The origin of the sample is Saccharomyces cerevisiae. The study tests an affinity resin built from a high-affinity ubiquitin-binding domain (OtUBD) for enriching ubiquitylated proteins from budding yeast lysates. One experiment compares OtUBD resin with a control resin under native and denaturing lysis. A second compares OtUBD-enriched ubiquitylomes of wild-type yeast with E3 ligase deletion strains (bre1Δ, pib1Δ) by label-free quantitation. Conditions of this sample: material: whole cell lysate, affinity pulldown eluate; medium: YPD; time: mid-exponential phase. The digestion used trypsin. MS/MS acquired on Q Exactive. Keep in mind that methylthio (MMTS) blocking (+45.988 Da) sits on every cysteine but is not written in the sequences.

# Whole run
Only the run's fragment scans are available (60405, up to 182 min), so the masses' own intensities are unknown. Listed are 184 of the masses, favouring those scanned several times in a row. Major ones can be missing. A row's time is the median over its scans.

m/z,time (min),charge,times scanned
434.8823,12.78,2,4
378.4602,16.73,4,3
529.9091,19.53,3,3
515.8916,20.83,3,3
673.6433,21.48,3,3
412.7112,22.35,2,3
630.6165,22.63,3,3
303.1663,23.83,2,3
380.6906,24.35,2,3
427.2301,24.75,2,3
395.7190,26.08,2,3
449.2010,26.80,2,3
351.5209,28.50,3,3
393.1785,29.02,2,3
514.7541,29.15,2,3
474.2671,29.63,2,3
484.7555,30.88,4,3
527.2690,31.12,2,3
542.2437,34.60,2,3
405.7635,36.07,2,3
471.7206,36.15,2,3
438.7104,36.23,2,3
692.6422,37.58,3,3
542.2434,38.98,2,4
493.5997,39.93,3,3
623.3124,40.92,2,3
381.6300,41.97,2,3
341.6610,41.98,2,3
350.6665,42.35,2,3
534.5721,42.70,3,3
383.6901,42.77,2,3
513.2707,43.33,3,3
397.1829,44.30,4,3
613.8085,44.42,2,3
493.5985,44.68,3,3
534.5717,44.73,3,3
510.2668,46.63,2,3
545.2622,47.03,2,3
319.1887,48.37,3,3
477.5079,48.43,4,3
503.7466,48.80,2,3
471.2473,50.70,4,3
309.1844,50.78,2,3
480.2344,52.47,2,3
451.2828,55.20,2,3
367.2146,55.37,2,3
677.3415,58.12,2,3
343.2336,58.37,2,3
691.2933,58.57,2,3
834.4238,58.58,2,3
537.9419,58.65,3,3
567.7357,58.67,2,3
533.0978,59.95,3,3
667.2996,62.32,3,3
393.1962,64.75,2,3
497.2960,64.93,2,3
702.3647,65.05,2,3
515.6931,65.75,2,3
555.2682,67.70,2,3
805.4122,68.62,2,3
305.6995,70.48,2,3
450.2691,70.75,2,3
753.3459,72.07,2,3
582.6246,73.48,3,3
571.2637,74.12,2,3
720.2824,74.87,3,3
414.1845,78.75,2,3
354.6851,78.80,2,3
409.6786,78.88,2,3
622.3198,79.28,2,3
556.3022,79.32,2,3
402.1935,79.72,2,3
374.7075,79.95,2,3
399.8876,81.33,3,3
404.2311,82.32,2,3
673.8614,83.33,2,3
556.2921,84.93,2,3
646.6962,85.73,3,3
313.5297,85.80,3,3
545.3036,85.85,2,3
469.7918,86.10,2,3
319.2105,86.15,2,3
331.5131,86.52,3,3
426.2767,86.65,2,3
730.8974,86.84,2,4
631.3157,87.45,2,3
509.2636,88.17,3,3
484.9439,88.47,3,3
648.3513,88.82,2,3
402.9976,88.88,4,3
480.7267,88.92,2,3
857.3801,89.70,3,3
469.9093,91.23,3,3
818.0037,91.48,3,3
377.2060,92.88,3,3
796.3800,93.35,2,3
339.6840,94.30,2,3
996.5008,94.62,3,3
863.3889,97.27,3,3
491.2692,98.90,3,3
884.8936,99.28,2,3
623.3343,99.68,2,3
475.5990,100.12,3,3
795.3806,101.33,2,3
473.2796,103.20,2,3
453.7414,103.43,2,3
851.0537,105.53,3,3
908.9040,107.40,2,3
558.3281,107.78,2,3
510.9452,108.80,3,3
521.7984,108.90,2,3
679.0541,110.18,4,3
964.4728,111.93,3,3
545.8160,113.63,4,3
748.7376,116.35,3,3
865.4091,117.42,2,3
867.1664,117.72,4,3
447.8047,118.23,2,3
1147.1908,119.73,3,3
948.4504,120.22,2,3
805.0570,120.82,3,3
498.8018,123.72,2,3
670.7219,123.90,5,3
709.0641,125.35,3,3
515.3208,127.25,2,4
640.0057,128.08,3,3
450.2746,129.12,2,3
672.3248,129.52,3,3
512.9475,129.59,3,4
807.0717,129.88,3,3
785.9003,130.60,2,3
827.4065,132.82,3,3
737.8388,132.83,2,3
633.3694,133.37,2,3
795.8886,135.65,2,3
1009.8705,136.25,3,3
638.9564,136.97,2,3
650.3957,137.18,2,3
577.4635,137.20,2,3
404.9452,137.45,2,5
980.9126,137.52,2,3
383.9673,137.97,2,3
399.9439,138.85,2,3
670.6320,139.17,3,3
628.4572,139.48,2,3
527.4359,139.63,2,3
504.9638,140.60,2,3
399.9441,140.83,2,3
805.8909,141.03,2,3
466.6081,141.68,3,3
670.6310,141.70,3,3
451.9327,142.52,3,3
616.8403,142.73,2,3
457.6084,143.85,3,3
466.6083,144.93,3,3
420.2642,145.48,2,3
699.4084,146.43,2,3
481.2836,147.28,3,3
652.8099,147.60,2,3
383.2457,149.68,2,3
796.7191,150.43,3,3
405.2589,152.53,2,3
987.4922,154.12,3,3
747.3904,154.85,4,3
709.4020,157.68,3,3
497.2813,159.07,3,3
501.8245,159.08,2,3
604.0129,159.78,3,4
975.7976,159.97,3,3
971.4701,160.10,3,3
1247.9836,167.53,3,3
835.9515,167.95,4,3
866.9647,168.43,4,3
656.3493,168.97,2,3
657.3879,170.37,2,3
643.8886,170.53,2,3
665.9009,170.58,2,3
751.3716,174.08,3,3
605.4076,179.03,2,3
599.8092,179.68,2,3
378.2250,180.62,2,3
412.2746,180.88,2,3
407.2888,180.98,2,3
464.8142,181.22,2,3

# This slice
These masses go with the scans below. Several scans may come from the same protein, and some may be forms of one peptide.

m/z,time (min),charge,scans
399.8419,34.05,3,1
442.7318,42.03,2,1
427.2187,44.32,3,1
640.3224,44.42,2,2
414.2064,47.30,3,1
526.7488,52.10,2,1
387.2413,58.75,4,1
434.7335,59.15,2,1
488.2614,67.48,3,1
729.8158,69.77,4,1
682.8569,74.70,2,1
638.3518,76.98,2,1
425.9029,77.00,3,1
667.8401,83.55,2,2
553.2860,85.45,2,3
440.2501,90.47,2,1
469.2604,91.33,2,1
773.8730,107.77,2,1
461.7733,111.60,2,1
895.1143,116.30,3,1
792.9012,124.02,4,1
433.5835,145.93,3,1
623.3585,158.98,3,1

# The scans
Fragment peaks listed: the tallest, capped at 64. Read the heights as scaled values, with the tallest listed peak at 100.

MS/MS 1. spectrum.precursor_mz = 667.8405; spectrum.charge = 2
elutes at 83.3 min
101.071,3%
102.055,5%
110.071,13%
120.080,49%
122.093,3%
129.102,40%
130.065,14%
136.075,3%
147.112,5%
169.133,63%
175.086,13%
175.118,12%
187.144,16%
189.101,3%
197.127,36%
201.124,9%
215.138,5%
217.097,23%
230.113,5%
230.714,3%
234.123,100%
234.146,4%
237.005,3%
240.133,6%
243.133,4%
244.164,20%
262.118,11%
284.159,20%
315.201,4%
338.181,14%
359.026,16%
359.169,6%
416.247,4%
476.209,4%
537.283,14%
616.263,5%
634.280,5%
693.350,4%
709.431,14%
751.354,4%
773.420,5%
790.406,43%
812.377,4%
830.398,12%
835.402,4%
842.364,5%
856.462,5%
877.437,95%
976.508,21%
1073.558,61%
Peak annotations: 147.112 = y1 +K, 244.164 = y2 +P, 315.201 = y3 +A, 416.247 = y4 +T, 693.350 = y6 +NY, 790.406 = y7 +P, 877.437 = y8 +S, 976.508 = y9 +V, 1073.558 = y10 +P, 537.283 = y10^2, 262.118 = b2 +NF, 359.169 = b3 +P, 129.102 = y1-H2O, 234.123 = a2, 169.133 = int PV-CO, 197.127 = int PV, 284.159 = int PVS, 476.209 = int PNYT, 120.080 = immonium F, 136.075 = immonium Y
Best candidate: NFPVSPNYTAPK, probability 0.99
From: C-22 sterol desaturase ERG5 (ERG5, P54781)

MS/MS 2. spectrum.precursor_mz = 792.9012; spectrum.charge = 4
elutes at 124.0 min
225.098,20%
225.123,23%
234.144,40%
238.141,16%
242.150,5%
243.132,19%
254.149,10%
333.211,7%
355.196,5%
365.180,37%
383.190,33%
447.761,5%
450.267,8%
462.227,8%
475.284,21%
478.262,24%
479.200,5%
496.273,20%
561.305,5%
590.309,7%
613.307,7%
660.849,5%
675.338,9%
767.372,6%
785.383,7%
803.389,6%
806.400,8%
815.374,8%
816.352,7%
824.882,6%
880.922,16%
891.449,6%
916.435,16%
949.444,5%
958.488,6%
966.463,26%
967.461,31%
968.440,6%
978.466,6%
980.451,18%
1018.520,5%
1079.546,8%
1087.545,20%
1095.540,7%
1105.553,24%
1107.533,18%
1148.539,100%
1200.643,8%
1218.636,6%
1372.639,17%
Peak annotations: 234.144 = y2 +SK, 333.211 = y3 +V, 475.284 = y5 +AA, 590.309 = y6 +D, 806.400 = y8 +SE, 980.451 = y10 +SS, 1148.539 = y12 +PA, 1372.639 = y14 +SH, 880.922 = y17^2 +LQF, 916.435 = y18^2 +A, 1095.540 = y22^2, 243.132 = b2 +EL, 815.374 = y16-H2O^2, 225.123 = b2-H2O, 383.190 = b4-H2O, 496.273 = b5-H2O, 1018.520 = b10-H2O, 1105.553 = b11-H2O, 1218.636 = b12-H2O, 660.849 = b13-NH3^2, 225.098 = int SH, 242.150 = int LQ
Best candidate: ELGTLLSHQGSITALQFSHPASSSEDAAVSK, probability 0.90
From: Protein MAK11 (MAK11, P20484)
Likely co-fragmented peptide: ESYVDKHPVVTFNQETDVIYQNVSAER (4+, m/z 792.64): 462.227 = y4, 675.338 = y6, 966.463 = y8, 1079.546 = y9

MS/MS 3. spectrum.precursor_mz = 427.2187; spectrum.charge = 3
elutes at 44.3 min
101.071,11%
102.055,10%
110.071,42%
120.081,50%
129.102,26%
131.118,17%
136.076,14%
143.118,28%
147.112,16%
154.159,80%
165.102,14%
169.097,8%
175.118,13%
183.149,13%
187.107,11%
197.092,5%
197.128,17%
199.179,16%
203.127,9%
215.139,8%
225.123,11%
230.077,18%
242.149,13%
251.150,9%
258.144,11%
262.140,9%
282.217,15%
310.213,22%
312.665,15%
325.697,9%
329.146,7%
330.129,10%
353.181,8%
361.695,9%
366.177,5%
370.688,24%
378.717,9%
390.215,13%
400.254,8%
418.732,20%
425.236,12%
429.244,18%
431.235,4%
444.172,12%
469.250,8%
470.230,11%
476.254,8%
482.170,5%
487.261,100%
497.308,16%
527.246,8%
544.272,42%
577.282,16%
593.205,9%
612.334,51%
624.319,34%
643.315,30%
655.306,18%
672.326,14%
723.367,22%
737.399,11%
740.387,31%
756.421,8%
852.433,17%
Peak annotations: 175.118 = y1 +R, 390.215 = y3 +TN, 487.261 = y4 +P, 624.319 = y5 +H, 312.665 = y5^2, 737.399 = y6 +I, 852.433 = y7 +D, 476.254 = y8^2 +V, 329.146 = b3 +VND, 469.250 = y4-H2O, 470.230 = y4-NH3, 197.092 = b2-NH3, 544.272 = b10-H2O^2, 330.129 = int DVD, 366.177 = int DIH, 444.172 = int NDVD, 110.071 = immonium H
Best candidate: VNDVDIHPTNR, probability 0.99
From: Protein MAK11 (MAK11, P20484)

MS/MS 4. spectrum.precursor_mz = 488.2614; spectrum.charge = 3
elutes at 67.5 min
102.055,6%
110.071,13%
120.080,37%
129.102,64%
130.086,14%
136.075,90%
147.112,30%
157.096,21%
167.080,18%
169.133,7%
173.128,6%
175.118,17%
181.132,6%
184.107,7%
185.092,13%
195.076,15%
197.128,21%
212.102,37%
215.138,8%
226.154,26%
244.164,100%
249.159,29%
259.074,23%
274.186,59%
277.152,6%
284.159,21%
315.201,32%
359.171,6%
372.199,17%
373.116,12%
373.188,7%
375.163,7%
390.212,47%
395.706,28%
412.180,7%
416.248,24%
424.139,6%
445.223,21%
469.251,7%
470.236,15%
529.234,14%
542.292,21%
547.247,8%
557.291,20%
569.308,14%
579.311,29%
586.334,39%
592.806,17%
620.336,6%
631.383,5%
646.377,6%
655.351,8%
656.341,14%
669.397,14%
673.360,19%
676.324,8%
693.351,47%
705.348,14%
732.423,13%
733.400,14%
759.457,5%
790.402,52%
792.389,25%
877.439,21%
Relative to scan 1, the neutral mass is about 128.10 Da heavier. Shared peaks include that scan's y1, y2, y3, y4, y6, y7 and y8. Shifted by that mass: scan 1's b2 to 390.212 (b3 here).
Peak annotations: 147.112 = y1 +K, 244.164 = y2 +P, 315.201 = y3 +A, 416.248 = y4 +T, 579.311 = y5 +Y, 693.351 = y6 +N, 790.402 = y7 +P, 395.706 = y7^2, 877.439 = y8 +S, 390.212 = b3 +KNF, 586.334 = b5 +PV, 673.360 = b6 +S, 129.102 = y1-H2O, 130.086 = y1-NH3, 226.154 = y2-H2O, 676.324 = y6-NH3, 372.199 = b3-H2O, 373.188 = b3-NH3, 469.251 = b4-H2O, 470.236 = b4-NH3, 569.308 = b5-NH3, 655.351 = b6-H2O, 656.341 = b6-NH3, 157.096 = int SP-CO, 167.080 = int SP-H2O, 169.133 = int PV-CO, 184.107 = int PN-CO, 185.092 = int SP, 197.128 = int PV, 212.102 = int PN, 284.159 = int PVS, 359.171 = int NFP, 375.163 = int PNY, 547.247 = int PNYTA, 120.080 = immonium F, 136.075 = immonium Y
Best candidate: KNFPVSPNYTAPK, probability 0.99
From: C-22 sterol desaturase ERG5 (ERG5, P54781)

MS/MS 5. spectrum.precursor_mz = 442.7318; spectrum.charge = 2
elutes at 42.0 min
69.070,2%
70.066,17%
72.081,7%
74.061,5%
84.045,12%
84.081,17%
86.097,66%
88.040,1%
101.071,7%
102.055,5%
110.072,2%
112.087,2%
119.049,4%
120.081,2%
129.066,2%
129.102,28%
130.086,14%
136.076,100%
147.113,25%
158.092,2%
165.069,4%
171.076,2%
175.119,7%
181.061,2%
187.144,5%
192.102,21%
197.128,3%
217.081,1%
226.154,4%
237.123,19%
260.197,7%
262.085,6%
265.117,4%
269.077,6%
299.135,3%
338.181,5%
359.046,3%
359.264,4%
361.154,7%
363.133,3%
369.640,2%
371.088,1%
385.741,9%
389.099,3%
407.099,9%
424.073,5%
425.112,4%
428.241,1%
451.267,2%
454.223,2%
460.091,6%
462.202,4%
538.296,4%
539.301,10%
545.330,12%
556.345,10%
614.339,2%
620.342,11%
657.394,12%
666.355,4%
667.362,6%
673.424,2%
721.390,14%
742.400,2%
Peak annotations: 147.113 = y1 +K, 260.197 = y2 +I, 359.264 = y3 +V, 620.342 = y5 +NM[Oxidation], 721.390 = y6 +T, 265.117 = b2 +YT, 129.102 = y1-H2O, 130.086 = y1-NH3, 556.345 = y5-CH4SO, 657.394 = y6-CH4SO, 237.123 = a2, 262.085 = int NM[Oxidation], 361.154 = int NM[Oxidation]V, 363.133 = int TNM[Oxidation], 462.202 = int TNM[Oxidation]V, 72.081 = immonium V, 74.061 = immonium T, 84.081 = immonium K-NH3, 86.097 = immonium L/I, 136.076 = immonium Y
Best candidate: YTNM[Oxidation]VIK, probability 0.99
From: C-22 sterol desaturase ERG5 (ERG5, P54781)

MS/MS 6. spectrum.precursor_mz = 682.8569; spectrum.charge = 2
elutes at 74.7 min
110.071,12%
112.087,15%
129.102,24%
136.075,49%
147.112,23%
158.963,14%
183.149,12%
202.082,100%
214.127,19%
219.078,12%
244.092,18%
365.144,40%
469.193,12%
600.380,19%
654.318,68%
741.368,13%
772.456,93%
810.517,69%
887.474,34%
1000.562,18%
Peak annotations: 147.112 = y1 +K, 772.456 = y7, 887.474 = y8 +D, 1000.562 = y9 +I, 202.082 = b2 +SN, 365.144 = b3 +Y, 129.102 = y1-H2O, 136.075 = immonium Y
Best candidate: SNYIDPTKDLAK, probability 0.90
From: Protein PET10 (PET10, P36139)

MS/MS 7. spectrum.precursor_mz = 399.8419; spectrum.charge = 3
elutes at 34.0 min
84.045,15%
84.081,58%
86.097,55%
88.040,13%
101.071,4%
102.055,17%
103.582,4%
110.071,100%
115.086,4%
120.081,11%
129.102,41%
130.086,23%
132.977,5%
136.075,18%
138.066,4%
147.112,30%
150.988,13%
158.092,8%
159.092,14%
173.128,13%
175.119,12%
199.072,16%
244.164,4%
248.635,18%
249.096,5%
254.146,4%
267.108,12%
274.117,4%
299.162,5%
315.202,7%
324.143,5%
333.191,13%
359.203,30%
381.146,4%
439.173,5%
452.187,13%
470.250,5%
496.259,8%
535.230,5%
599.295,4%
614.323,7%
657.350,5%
Peak annotations: 147.112 = y1 +K, 333.191 = y2 +W, 470.250 = y3 +H, 599.295 = y4 +E, 267.108 = b2 +[Acetyl]-SH, 381.146 = b3 +N, 452.187 = b4 +A, 129.102 = y1-H2O, 130.086 = y1-NH3, 249.096 = b2-H2O, 102.055 = a1, 84.045 = immonium E-H2O, 84.081 = immonium K-NH3, 110.071 = immonium H, 159.092 = immonium W
Best candidate: [Acetyl]-SHNAM[Oxidation]EHWK, probability 0.99
From: HSP70 co-chaperone SNL1 (SNL1, P40548)

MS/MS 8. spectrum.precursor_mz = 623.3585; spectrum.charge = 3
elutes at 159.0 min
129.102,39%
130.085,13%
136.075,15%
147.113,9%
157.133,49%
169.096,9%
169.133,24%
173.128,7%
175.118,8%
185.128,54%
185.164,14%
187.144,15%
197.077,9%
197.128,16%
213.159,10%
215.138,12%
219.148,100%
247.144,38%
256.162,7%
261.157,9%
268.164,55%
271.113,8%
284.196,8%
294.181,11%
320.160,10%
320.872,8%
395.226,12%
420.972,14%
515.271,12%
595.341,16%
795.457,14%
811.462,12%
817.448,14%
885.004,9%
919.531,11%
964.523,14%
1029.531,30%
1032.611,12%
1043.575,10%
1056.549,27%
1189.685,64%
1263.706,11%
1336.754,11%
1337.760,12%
Peak annotations: 147.113 = y1 +K, 294.181 = y2 +F, 395.226 = y3 +T, 964.523 = y8, 1189.685 = y10 +PK, 595.341 = y10^2, 1336.754 = y11 +F, 811.462 = y14^2 +ATI, 885.004 = y15^2 +F, 247.144 = b2 +VF, 129.102 = y1-H2O, 130.085 = y1-NH3, 219.148 = a2, 320.160 = int FAT, 1337.760 = y11 M+1
Best candidate: VFATIFPKDDLLLTFK, probability 0.99
From: C-22 sterol desaturase ERG5 (ERG5, P54781)

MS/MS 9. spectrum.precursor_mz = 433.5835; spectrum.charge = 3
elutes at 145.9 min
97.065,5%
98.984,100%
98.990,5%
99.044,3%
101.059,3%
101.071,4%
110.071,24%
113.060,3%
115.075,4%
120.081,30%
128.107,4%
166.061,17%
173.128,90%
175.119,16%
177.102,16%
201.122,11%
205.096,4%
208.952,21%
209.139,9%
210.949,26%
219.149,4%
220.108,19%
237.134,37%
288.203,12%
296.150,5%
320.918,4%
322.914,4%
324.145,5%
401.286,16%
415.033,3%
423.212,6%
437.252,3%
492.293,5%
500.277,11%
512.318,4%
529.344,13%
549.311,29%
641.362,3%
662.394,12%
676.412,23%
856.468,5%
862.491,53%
Peak annotations: 175.119 = y1 +R, 288.203 = y2 +L, 401.286 = y3 +I, 529.344 = y4 +Q, 676.412 = y5 +F, 862.491 = y6 +W, 500.277 = y7^2 +H, 201.122 = b2 +SI, 437.252 = b4 +VH, 512.318 = y4-NH3, 173.128 = a2, 209.139 = int VH-CO, 237.134 = int VH, 296.150 = int HW-CO, 324.145 = int HW, 423.212 = int VHW, 101.071 = immonium Q, 110.071 = immonium H, 120.081 = immonium F
Best candidate: SIVHWFQILR, probability 0.99
From: Sterol esterase TGL1 (TGL1, P34163)

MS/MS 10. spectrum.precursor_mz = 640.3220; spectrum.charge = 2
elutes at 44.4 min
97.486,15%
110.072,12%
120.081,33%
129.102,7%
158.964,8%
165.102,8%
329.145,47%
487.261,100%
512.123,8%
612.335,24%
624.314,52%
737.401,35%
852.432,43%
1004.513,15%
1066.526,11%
Same neutral mass as scan 3, in a different charge state and at about the same time. The peaks in common include scan 3's b3, y4, y5, y6 and y7.
Peak annotations: 487.261 = y4, 624.314 = y5 +H, 737.401 = y6 +I, 852.432 = y7 +D, 1066.526 = y9 +DV, 329.145 = b3 +VND, 110.072 = immonium H
Best candidate: VNDVDIHPTNR, probability 0.99
From: Protein MAK11 (MAK11, P20484)

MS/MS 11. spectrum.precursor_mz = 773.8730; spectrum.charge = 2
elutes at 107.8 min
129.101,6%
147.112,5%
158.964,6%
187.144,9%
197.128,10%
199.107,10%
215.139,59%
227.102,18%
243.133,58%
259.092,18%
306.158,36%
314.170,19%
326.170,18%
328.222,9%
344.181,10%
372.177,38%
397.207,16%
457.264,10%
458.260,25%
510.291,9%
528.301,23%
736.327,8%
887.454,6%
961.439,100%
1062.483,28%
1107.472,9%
Peak annotations: 306.158 = y2 +MR, 736.327 = y6, 961.439 = y8 +PQ, 1062.483 = y9 +T, 243.133 = b2 +LE, 372.177 = b3 +E, 215.139 = a2, 344.181 = a3, 199.107 = int TP, 259.092 = int EE
Best candidate: LEEITPQSIDDMR, probability 0.99
From: PAN2-PAN3 deadenylation complex subunit PAN3 (PAN3, P36102)

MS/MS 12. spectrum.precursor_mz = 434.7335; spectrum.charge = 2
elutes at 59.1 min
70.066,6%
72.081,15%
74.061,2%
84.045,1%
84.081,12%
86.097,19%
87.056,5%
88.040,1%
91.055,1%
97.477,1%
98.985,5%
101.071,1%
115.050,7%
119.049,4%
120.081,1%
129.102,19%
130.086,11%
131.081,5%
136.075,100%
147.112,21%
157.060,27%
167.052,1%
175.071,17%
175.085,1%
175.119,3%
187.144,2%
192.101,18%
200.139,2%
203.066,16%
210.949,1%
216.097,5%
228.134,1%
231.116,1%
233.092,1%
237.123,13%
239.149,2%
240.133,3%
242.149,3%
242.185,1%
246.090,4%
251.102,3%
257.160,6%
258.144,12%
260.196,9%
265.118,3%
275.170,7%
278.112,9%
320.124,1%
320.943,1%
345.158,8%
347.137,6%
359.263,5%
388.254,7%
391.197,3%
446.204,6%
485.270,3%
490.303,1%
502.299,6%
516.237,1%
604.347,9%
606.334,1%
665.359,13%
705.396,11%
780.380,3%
Relative to scan 5, the neutral mass is about 16.00 Da lighter. The peaks in common include scan 5's b2, y1, y2 and y3. Moved by the same mass: scan 5's y5 to 604.347, y6 to 705.396.
Peak annotations: 147.112 = y1 +K, 260.196 = y2 +I, 359.263 = y3 +V, 490.303 = y4 +M, 604.347 = y5 +N, 705.396 = y6 +T, 265.118 = b2 +YT, 129.102 = y1-H2O, 130.086 = y1-NH3, 242.185 = y2-H2O, 237.123 = a2, 216.097 = int TN, 231.116 = int MV, 246.090 = int NM, 345.158 = int NMV, 347.137 = int TNM, 446.204 = int TNMV, 72.081 = immonium V, 74.061 = immonium T, 84.081 = immonium K-NH3, 86.097 = immonium L/I, 87.056 = immonium N, 136.075 = immonium Y
Best candidate: YTNMVIK, probability 0.99
From: C-22 sterol desaturase ERG5 (ERG5, P54781)

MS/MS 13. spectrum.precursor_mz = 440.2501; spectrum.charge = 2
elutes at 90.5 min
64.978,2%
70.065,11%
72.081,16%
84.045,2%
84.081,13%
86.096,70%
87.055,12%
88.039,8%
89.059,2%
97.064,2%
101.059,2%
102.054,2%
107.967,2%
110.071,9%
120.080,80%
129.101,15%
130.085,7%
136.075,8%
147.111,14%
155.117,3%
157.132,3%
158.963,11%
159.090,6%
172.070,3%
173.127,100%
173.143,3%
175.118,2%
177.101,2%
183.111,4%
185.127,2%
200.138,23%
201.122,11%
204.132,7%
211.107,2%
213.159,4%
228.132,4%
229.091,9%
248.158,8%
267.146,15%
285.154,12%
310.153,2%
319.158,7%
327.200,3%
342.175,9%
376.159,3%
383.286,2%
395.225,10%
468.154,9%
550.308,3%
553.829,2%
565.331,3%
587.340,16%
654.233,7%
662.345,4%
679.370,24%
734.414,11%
Peak annotations: 147.111 = y1 +K, 248.158 = y2 +T, 395.225 = y3 +F, 565.331 = y5 +GL, 679.370 = y6 +N, 201.122 = b2 +SL, 129.101 = y1-H2O, 130.085 = y1-NH3, 662.345 = y6-NH3, 183.111 = b2-H2O, 173.127 = a2, 172.070 = int NG, 200.138 = int LN-CO, 228.132 = int LN, 285.154 = int LNG, 84.081 = immonium K-NH3, 86.096 = immonium L/I, 87.055 = immonium N, 120.080 = immonium F
Best candidate: SLNGLFTK, probability 0.99
From: C-22 sterol desaturase ERG5 (ERG5, P54781)

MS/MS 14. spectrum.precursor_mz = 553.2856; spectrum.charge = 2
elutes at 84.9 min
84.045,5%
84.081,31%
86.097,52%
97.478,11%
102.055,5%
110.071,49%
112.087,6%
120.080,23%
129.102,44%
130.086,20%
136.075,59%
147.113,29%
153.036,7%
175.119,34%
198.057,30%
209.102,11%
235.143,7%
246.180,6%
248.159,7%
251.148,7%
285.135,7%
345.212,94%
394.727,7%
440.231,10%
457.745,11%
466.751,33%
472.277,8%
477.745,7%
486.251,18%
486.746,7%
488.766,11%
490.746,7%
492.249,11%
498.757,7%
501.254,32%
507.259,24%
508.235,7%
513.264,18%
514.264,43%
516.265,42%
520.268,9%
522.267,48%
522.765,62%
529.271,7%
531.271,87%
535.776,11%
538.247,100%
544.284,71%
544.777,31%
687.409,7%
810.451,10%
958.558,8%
Peak annotations: nothing assigned
Best candidate: no reliable match

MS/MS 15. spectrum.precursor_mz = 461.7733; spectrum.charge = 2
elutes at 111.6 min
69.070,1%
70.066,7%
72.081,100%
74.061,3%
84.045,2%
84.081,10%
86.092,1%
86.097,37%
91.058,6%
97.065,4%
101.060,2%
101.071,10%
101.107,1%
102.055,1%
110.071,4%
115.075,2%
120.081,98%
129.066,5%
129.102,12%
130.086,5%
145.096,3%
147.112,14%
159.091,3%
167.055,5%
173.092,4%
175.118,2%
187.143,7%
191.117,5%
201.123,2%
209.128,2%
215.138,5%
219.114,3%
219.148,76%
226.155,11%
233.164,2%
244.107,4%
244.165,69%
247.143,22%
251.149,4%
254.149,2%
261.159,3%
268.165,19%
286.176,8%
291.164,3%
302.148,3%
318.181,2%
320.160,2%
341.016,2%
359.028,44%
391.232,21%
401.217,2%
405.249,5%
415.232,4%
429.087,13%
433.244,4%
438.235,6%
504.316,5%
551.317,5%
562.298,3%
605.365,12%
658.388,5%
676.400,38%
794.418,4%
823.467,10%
Compared with scan 8, the neutral mass is about 945.52 Da lighter. Recurring here: scan 8's b2 and y1. Moved by the same mass: that scan's y10 to 244.165 (y2 here), y11 to 391.232 (y3 here).
Peak annotations: 147.112 = y1 +K, 244.165 = y2 +P, 391.232 = y3 +F, 504.316 = y4 +I, 605.365 = y5 +T, 676.400 = y6 +A, 823.467 = y7 +F, 247.143 = b2 +VF, 318.181 = b3 +A, 129.102 = y1-H2O, 130.086 = y1-NH3, 226.155 = y2-H2O, 658.388 = y6-H2O, 401.217 = b4-H2O, 219.148 = a2, 145.096 = int AT-CO, 173.092 = int AT, 187.143 = int TI-CO, 191.117 = int FA-CO, 215.138 = int TI, 219.114 = int FA, 233.164 = int IF-CO, 261.159 = int IF, 268.165 = int ATI-H2O, 286.176 = int ATI, 302.148 = int FAT-H2O, 320.160 = int FAT, 433.244 = int FATI, 70.066 = immonium P, 72.081 = immonium V, 74.061 = immonium T, 84.081 = immonium K-NH3, 86.097 = immonium L/I, 101.107 = immonium K, 120.081 = immonium F
Best candidate: VFATIFPK, probability 0.99
From: C-22 sterol desaturase ERG5 (ERG5, P54781)

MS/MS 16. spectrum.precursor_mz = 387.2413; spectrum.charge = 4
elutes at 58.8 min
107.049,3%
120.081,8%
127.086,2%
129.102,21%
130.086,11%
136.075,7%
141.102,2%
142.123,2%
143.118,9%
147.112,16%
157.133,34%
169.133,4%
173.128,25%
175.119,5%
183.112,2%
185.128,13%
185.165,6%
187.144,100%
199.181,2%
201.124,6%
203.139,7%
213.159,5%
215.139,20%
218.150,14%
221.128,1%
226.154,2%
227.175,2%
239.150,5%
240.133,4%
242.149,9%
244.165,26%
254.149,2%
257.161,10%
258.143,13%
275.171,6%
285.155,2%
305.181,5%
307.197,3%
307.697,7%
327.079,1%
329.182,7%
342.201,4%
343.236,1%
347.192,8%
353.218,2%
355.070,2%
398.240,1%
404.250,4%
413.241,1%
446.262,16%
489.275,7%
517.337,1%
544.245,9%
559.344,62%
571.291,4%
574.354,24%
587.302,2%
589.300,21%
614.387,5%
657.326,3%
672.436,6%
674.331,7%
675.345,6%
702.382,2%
Peak annotations: nothing assigned
Best candidate: no reliable match

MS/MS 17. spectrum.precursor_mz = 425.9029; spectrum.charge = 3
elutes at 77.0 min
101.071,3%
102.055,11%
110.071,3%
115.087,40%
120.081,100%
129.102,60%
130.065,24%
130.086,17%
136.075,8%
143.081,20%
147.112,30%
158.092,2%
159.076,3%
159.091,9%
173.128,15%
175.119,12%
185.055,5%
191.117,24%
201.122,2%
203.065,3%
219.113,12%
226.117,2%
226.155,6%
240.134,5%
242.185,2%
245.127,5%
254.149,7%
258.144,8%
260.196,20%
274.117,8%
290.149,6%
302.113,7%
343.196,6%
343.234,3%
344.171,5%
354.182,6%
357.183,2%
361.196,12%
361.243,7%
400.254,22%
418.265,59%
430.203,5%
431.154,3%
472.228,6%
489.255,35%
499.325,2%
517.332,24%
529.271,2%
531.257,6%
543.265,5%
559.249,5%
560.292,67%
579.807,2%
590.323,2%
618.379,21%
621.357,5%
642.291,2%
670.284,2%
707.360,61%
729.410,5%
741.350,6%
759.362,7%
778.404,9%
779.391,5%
Peak annotations: 147.112 = y1 +K, 260.196 = y2 +L, 361.243 = y3 +T, 418.265 = y4 +G, 517.332 = y5 +V, 618.379 = y6 +T, 343.196 = b3 +VKD, 529.271 = b4 +W, 759.362 = b6 +ET, 129.102 = y1-H2O, 130.086 = y1-NH3, 242.185 = y2-H2O, 343.234 = y3-H2O, 400.254 = y4-H2O, 201.122 = y4-NH3^2, 499.325 = y5-H2O, 729.410 = y7-H2O, 579.807 = y10-H2O^2, 741.350 = b6-H2O, 240.134 = int TVG-H2O, 258.144 = int TVG, 431.154 = int DWE, 559.249 = int KDWE, 102.055 = immonium E, 159.091 = immonium W
Best candidate: VKDWETVGTLK, probability 0.99
From: Protein MAK11 (MAK11, P20484)
Likely co-fragmented peptide: AAFAQWR (2+, m/z 425.22): 143.081 = b2, 175.119 = y1, 290.149 = b3, 361.196 = y2, 489.255 = y3, 560.292 = y4, 707.360 = y5

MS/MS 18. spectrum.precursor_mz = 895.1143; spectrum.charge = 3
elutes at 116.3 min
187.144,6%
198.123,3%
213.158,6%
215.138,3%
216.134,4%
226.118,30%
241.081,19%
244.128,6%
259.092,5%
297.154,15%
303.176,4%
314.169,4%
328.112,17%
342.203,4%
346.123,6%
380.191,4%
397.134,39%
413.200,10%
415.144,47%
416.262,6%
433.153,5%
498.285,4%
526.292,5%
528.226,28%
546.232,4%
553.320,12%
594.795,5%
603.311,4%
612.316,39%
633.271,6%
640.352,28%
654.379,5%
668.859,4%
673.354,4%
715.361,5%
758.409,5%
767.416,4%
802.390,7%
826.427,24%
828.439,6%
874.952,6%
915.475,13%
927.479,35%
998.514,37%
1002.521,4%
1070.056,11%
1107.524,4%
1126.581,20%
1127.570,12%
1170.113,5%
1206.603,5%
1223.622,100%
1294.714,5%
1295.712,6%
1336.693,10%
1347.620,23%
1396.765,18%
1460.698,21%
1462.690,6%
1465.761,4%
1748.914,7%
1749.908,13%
Peak annotations: 303.176 = y2 +QR, 416.262 = y3 +L, 553.320 = y4 +H, 640.352 = y5 +S, 826.427 = y6 +W, 927.479 = y7 +T, 998.514 = y8 +A, 1126.581 = y9 +Q, 1223.622 = y10 +P, 612.316 = y10^2, 1336.693 = y11 +L, 668.859 = y11^2, 1465.761 = y12 +E, 1748.914 = y15 +PSV, 874.952 = y15^2, 259.092 = b2 +[Acetyl]-SE, 346.123 = b3 +S, 433.153 = b4 +S, 546.232 = b5 +I, 633.271 = b6 +S, 1347.620 = b13, 1460.698 = b14 +L, 1206.603 = y10-NH3, 603.311 = y10-H2O^2, 241.081 = b2-H2O, 328.112 = b3-H2O, 415.144 = b4-H2O, 528.226 = b5-H2O, 198.123 = int PQ-CO, 216.134 = int SK, 226.118 = int PQ, 297.154 = int PQA, 342.203 = int VEL, 413.200 = int PSVE, 1749.908 = y15 M+1
Best candidate: [Acetyl]-SESSISSSKPSVELPQATWSHLQR, probability 0.99
From: Protein PET10 (PET10, P36139)

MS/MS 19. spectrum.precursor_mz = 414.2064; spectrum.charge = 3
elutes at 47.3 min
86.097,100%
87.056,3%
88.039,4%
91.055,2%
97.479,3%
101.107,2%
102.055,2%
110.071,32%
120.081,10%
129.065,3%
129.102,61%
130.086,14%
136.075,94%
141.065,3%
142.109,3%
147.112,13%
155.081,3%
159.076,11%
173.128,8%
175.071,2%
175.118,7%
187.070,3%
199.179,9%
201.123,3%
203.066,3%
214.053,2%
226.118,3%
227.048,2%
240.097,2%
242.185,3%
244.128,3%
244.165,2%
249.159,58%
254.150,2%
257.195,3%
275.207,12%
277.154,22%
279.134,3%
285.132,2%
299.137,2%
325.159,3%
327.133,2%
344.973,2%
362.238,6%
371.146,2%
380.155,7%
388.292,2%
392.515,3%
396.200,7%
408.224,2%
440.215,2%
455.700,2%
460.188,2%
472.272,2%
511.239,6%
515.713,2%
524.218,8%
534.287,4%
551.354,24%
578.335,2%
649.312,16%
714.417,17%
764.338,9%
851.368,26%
Peak annotations: 147.112 = y1 +K, 275.207 = y2 +K, 362.238 = y3 +S, 534.287 = y5 +GD, 649.312 = y6 +N[Deamidated], 325.159 = y6^2, 851.368 = y8 +SD, 277.154 = b2 +YL, 764.338 = b7, 129.102 = y1-H2O, 130.086 = y1-NH3, 257.195 = y2-H2O, 249.159 = a2, 173.128 = int IS-CO, 175.071 = int SD-CO, 201.123 = int IS, 203.066 = int SD, 86.097 = immonium L/I, 88.039 = immonium D, 101.107 = immonium K, 136.075 = immonium Y
Best candidate: YLISDN[Deamidated]GDSKK, probability 0.99
From: PAN2-PAN3 deadenylation complex subunit PAN3 (PAN3, P36102)

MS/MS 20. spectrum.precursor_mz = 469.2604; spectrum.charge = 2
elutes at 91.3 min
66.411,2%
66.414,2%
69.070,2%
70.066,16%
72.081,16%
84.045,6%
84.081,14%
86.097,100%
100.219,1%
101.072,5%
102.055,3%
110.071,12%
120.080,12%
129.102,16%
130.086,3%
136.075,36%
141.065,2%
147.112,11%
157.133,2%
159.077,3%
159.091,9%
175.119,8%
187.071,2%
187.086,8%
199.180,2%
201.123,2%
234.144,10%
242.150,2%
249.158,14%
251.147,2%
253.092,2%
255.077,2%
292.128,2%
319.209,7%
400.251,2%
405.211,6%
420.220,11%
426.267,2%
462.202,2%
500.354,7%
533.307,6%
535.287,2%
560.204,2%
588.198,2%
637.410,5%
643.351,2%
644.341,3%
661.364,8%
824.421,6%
Peak annotations: 147.112 = y1 +K, 234.144 = y2 +S, 420.220 = y3 +W, 533.307 = y4 +I, 661.364 = y5 +Q, 824.421 = y6 +Y, 405.211 = b3 +IYQ, 129.102 = y1-H2O, 130.086 = y1-NH3, 643.351 = y5-H2O, 644.341 = y5-NH3, 249.158 = a2, 242.150 = int QI, 292.128 = int YQ, 84.045 = immonium Q-NH3, 84.081 = immonium K-NH3, 86.097 = immonium L/I, 101.072 = immonium Q, 136.075 = immonium Y, 159.091 = immonium W
Best candidate: IYQIWSK, probability 0.99
From: PAN2-PAN3 deadenylation complex subunit PAN3 (PAN3, P36102)

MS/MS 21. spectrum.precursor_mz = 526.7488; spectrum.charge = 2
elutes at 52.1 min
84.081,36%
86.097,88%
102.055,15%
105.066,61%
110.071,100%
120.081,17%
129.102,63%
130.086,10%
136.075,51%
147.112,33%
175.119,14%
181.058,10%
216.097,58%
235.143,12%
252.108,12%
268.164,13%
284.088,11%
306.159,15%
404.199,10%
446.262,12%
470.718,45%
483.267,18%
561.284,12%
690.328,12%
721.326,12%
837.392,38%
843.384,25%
Peak annotations: nothing assigned
Best candidate: unknown

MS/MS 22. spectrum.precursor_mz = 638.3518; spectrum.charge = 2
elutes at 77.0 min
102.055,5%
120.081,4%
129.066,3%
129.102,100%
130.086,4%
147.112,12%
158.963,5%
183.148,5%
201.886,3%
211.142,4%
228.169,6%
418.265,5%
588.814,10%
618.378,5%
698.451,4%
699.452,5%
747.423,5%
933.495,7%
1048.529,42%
The same neutral mass as scan 17, in a different charge state and at about the same time. Recurring here: that scan's y1, y4 and y6.
Peak annotations: 147.112 = y1 +K, 418.265 = y4 +GTL, 618.378 = y6 +TV, 747.423 = y7 +E, 933.495 = y8 +W, 1048.529 = y9 +D, 588.814 = y10^2 +K, 228.169 = b2 +VK, 129.102 = y1-H2O, 130.086 = y1-NH3, 211.142 = b2-NH3, 102.055 = immonium E
Best candidate: VKDWETVGTLK, probability 0.99
From: Protein MAK11 (MAK11, P20484)

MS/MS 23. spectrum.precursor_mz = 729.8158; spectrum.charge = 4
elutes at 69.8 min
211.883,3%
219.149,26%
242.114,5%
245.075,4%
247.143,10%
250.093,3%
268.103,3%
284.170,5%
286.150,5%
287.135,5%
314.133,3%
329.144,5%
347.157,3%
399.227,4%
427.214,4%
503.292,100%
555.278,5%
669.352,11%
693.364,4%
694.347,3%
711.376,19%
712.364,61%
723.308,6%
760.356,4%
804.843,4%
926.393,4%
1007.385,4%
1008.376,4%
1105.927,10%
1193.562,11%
Peak annotations: 284.170 = y2 +HK, 804.843 = y13^2, 926.393 = y15^2 +NE, 1105.927 = y18^2 +DED, 247.143 = b2 +VF, 219.149 = a2
Best candidate: VFSTSAIDEDNENEHQDDTEDQIHK, probability 0.60
From: Sterol esterase TGL1 (TGL1, P34163), if the peptide is right

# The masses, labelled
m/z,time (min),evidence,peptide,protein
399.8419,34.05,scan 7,[Acetyl]-SHNAM[Oxidation]EHWK,SNL1
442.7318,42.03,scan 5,YTNM[Oxidation]VIK,ERG5
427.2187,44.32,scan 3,VNDVDIHPTNR,MAK11
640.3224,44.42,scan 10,VNDVDIHPTNR,MAK11
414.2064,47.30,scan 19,YLISDN[Deamidated]GDSKK,PAN3
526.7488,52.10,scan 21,unknown,-
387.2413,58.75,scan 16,unknown,-
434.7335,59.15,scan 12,YTNMVIK,ERG5
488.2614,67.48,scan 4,KNFPVSPNYTAPK,ERG5
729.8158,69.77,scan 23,VFSTSAIDEDNENEHQDDTEDQIHK (uncertain),"TGL1, if the peptide is right"
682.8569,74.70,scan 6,SNYIDPTKDLAK,PET10
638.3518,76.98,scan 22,VKDWETVGTLK,MAK11
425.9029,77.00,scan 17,VKDWETVGTLK,MAK11
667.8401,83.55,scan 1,NFPVSPNYTAPK,ERG5
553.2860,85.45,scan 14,unknown,-
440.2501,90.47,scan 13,SLNGLFTK,ERG5
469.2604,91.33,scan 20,IYQIWSK,PAN3
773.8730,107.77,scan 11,LEEITPQSIDDMR,PAN3
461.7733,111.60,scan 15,VFATIFPK,ERG5
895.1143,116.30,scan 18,[Acetyl]-SESSISSSKPSVELPQATWSHLQR,PET10
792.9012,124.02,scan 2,ELGTLLSHQGSITALQFSHPASSSEDAAVSK,MAK11
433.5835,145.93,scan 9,SIVHWFQILR,TGL1
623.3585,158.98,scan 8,VFATIFPKDDLLLTFK,ERG5

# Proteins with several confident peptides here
- Scans 1, 4, 5, 8, 12, 13 and 15: 6 peptides of C-22 sterol desaturase ERG5 (ERG5, P54781). These scans cover residues 165-172, 388-394, 412-424 and 512-527 of its 538 residues.
- Scans 2, 3, 10, 17 and 22: 3 peptides of Protein MAK11 (MAK11, P20484). These scans cover residues 84-114, 136-146 and 152-162 of its 414 residues.
- Scans 6 and 18: 2 peptides of Protein PET10 (PET10, P36139). These scans cover residues 2-25 and 188-199 of its 283 residues.
- Scans 11, 19 and 20: 3 peptides of PAN2-PAN3 deadenylation complex subunit PAN3 (PAN3, P36102). These scans cover residues 342-348, 504-516 and 528-538 of its 679 residues.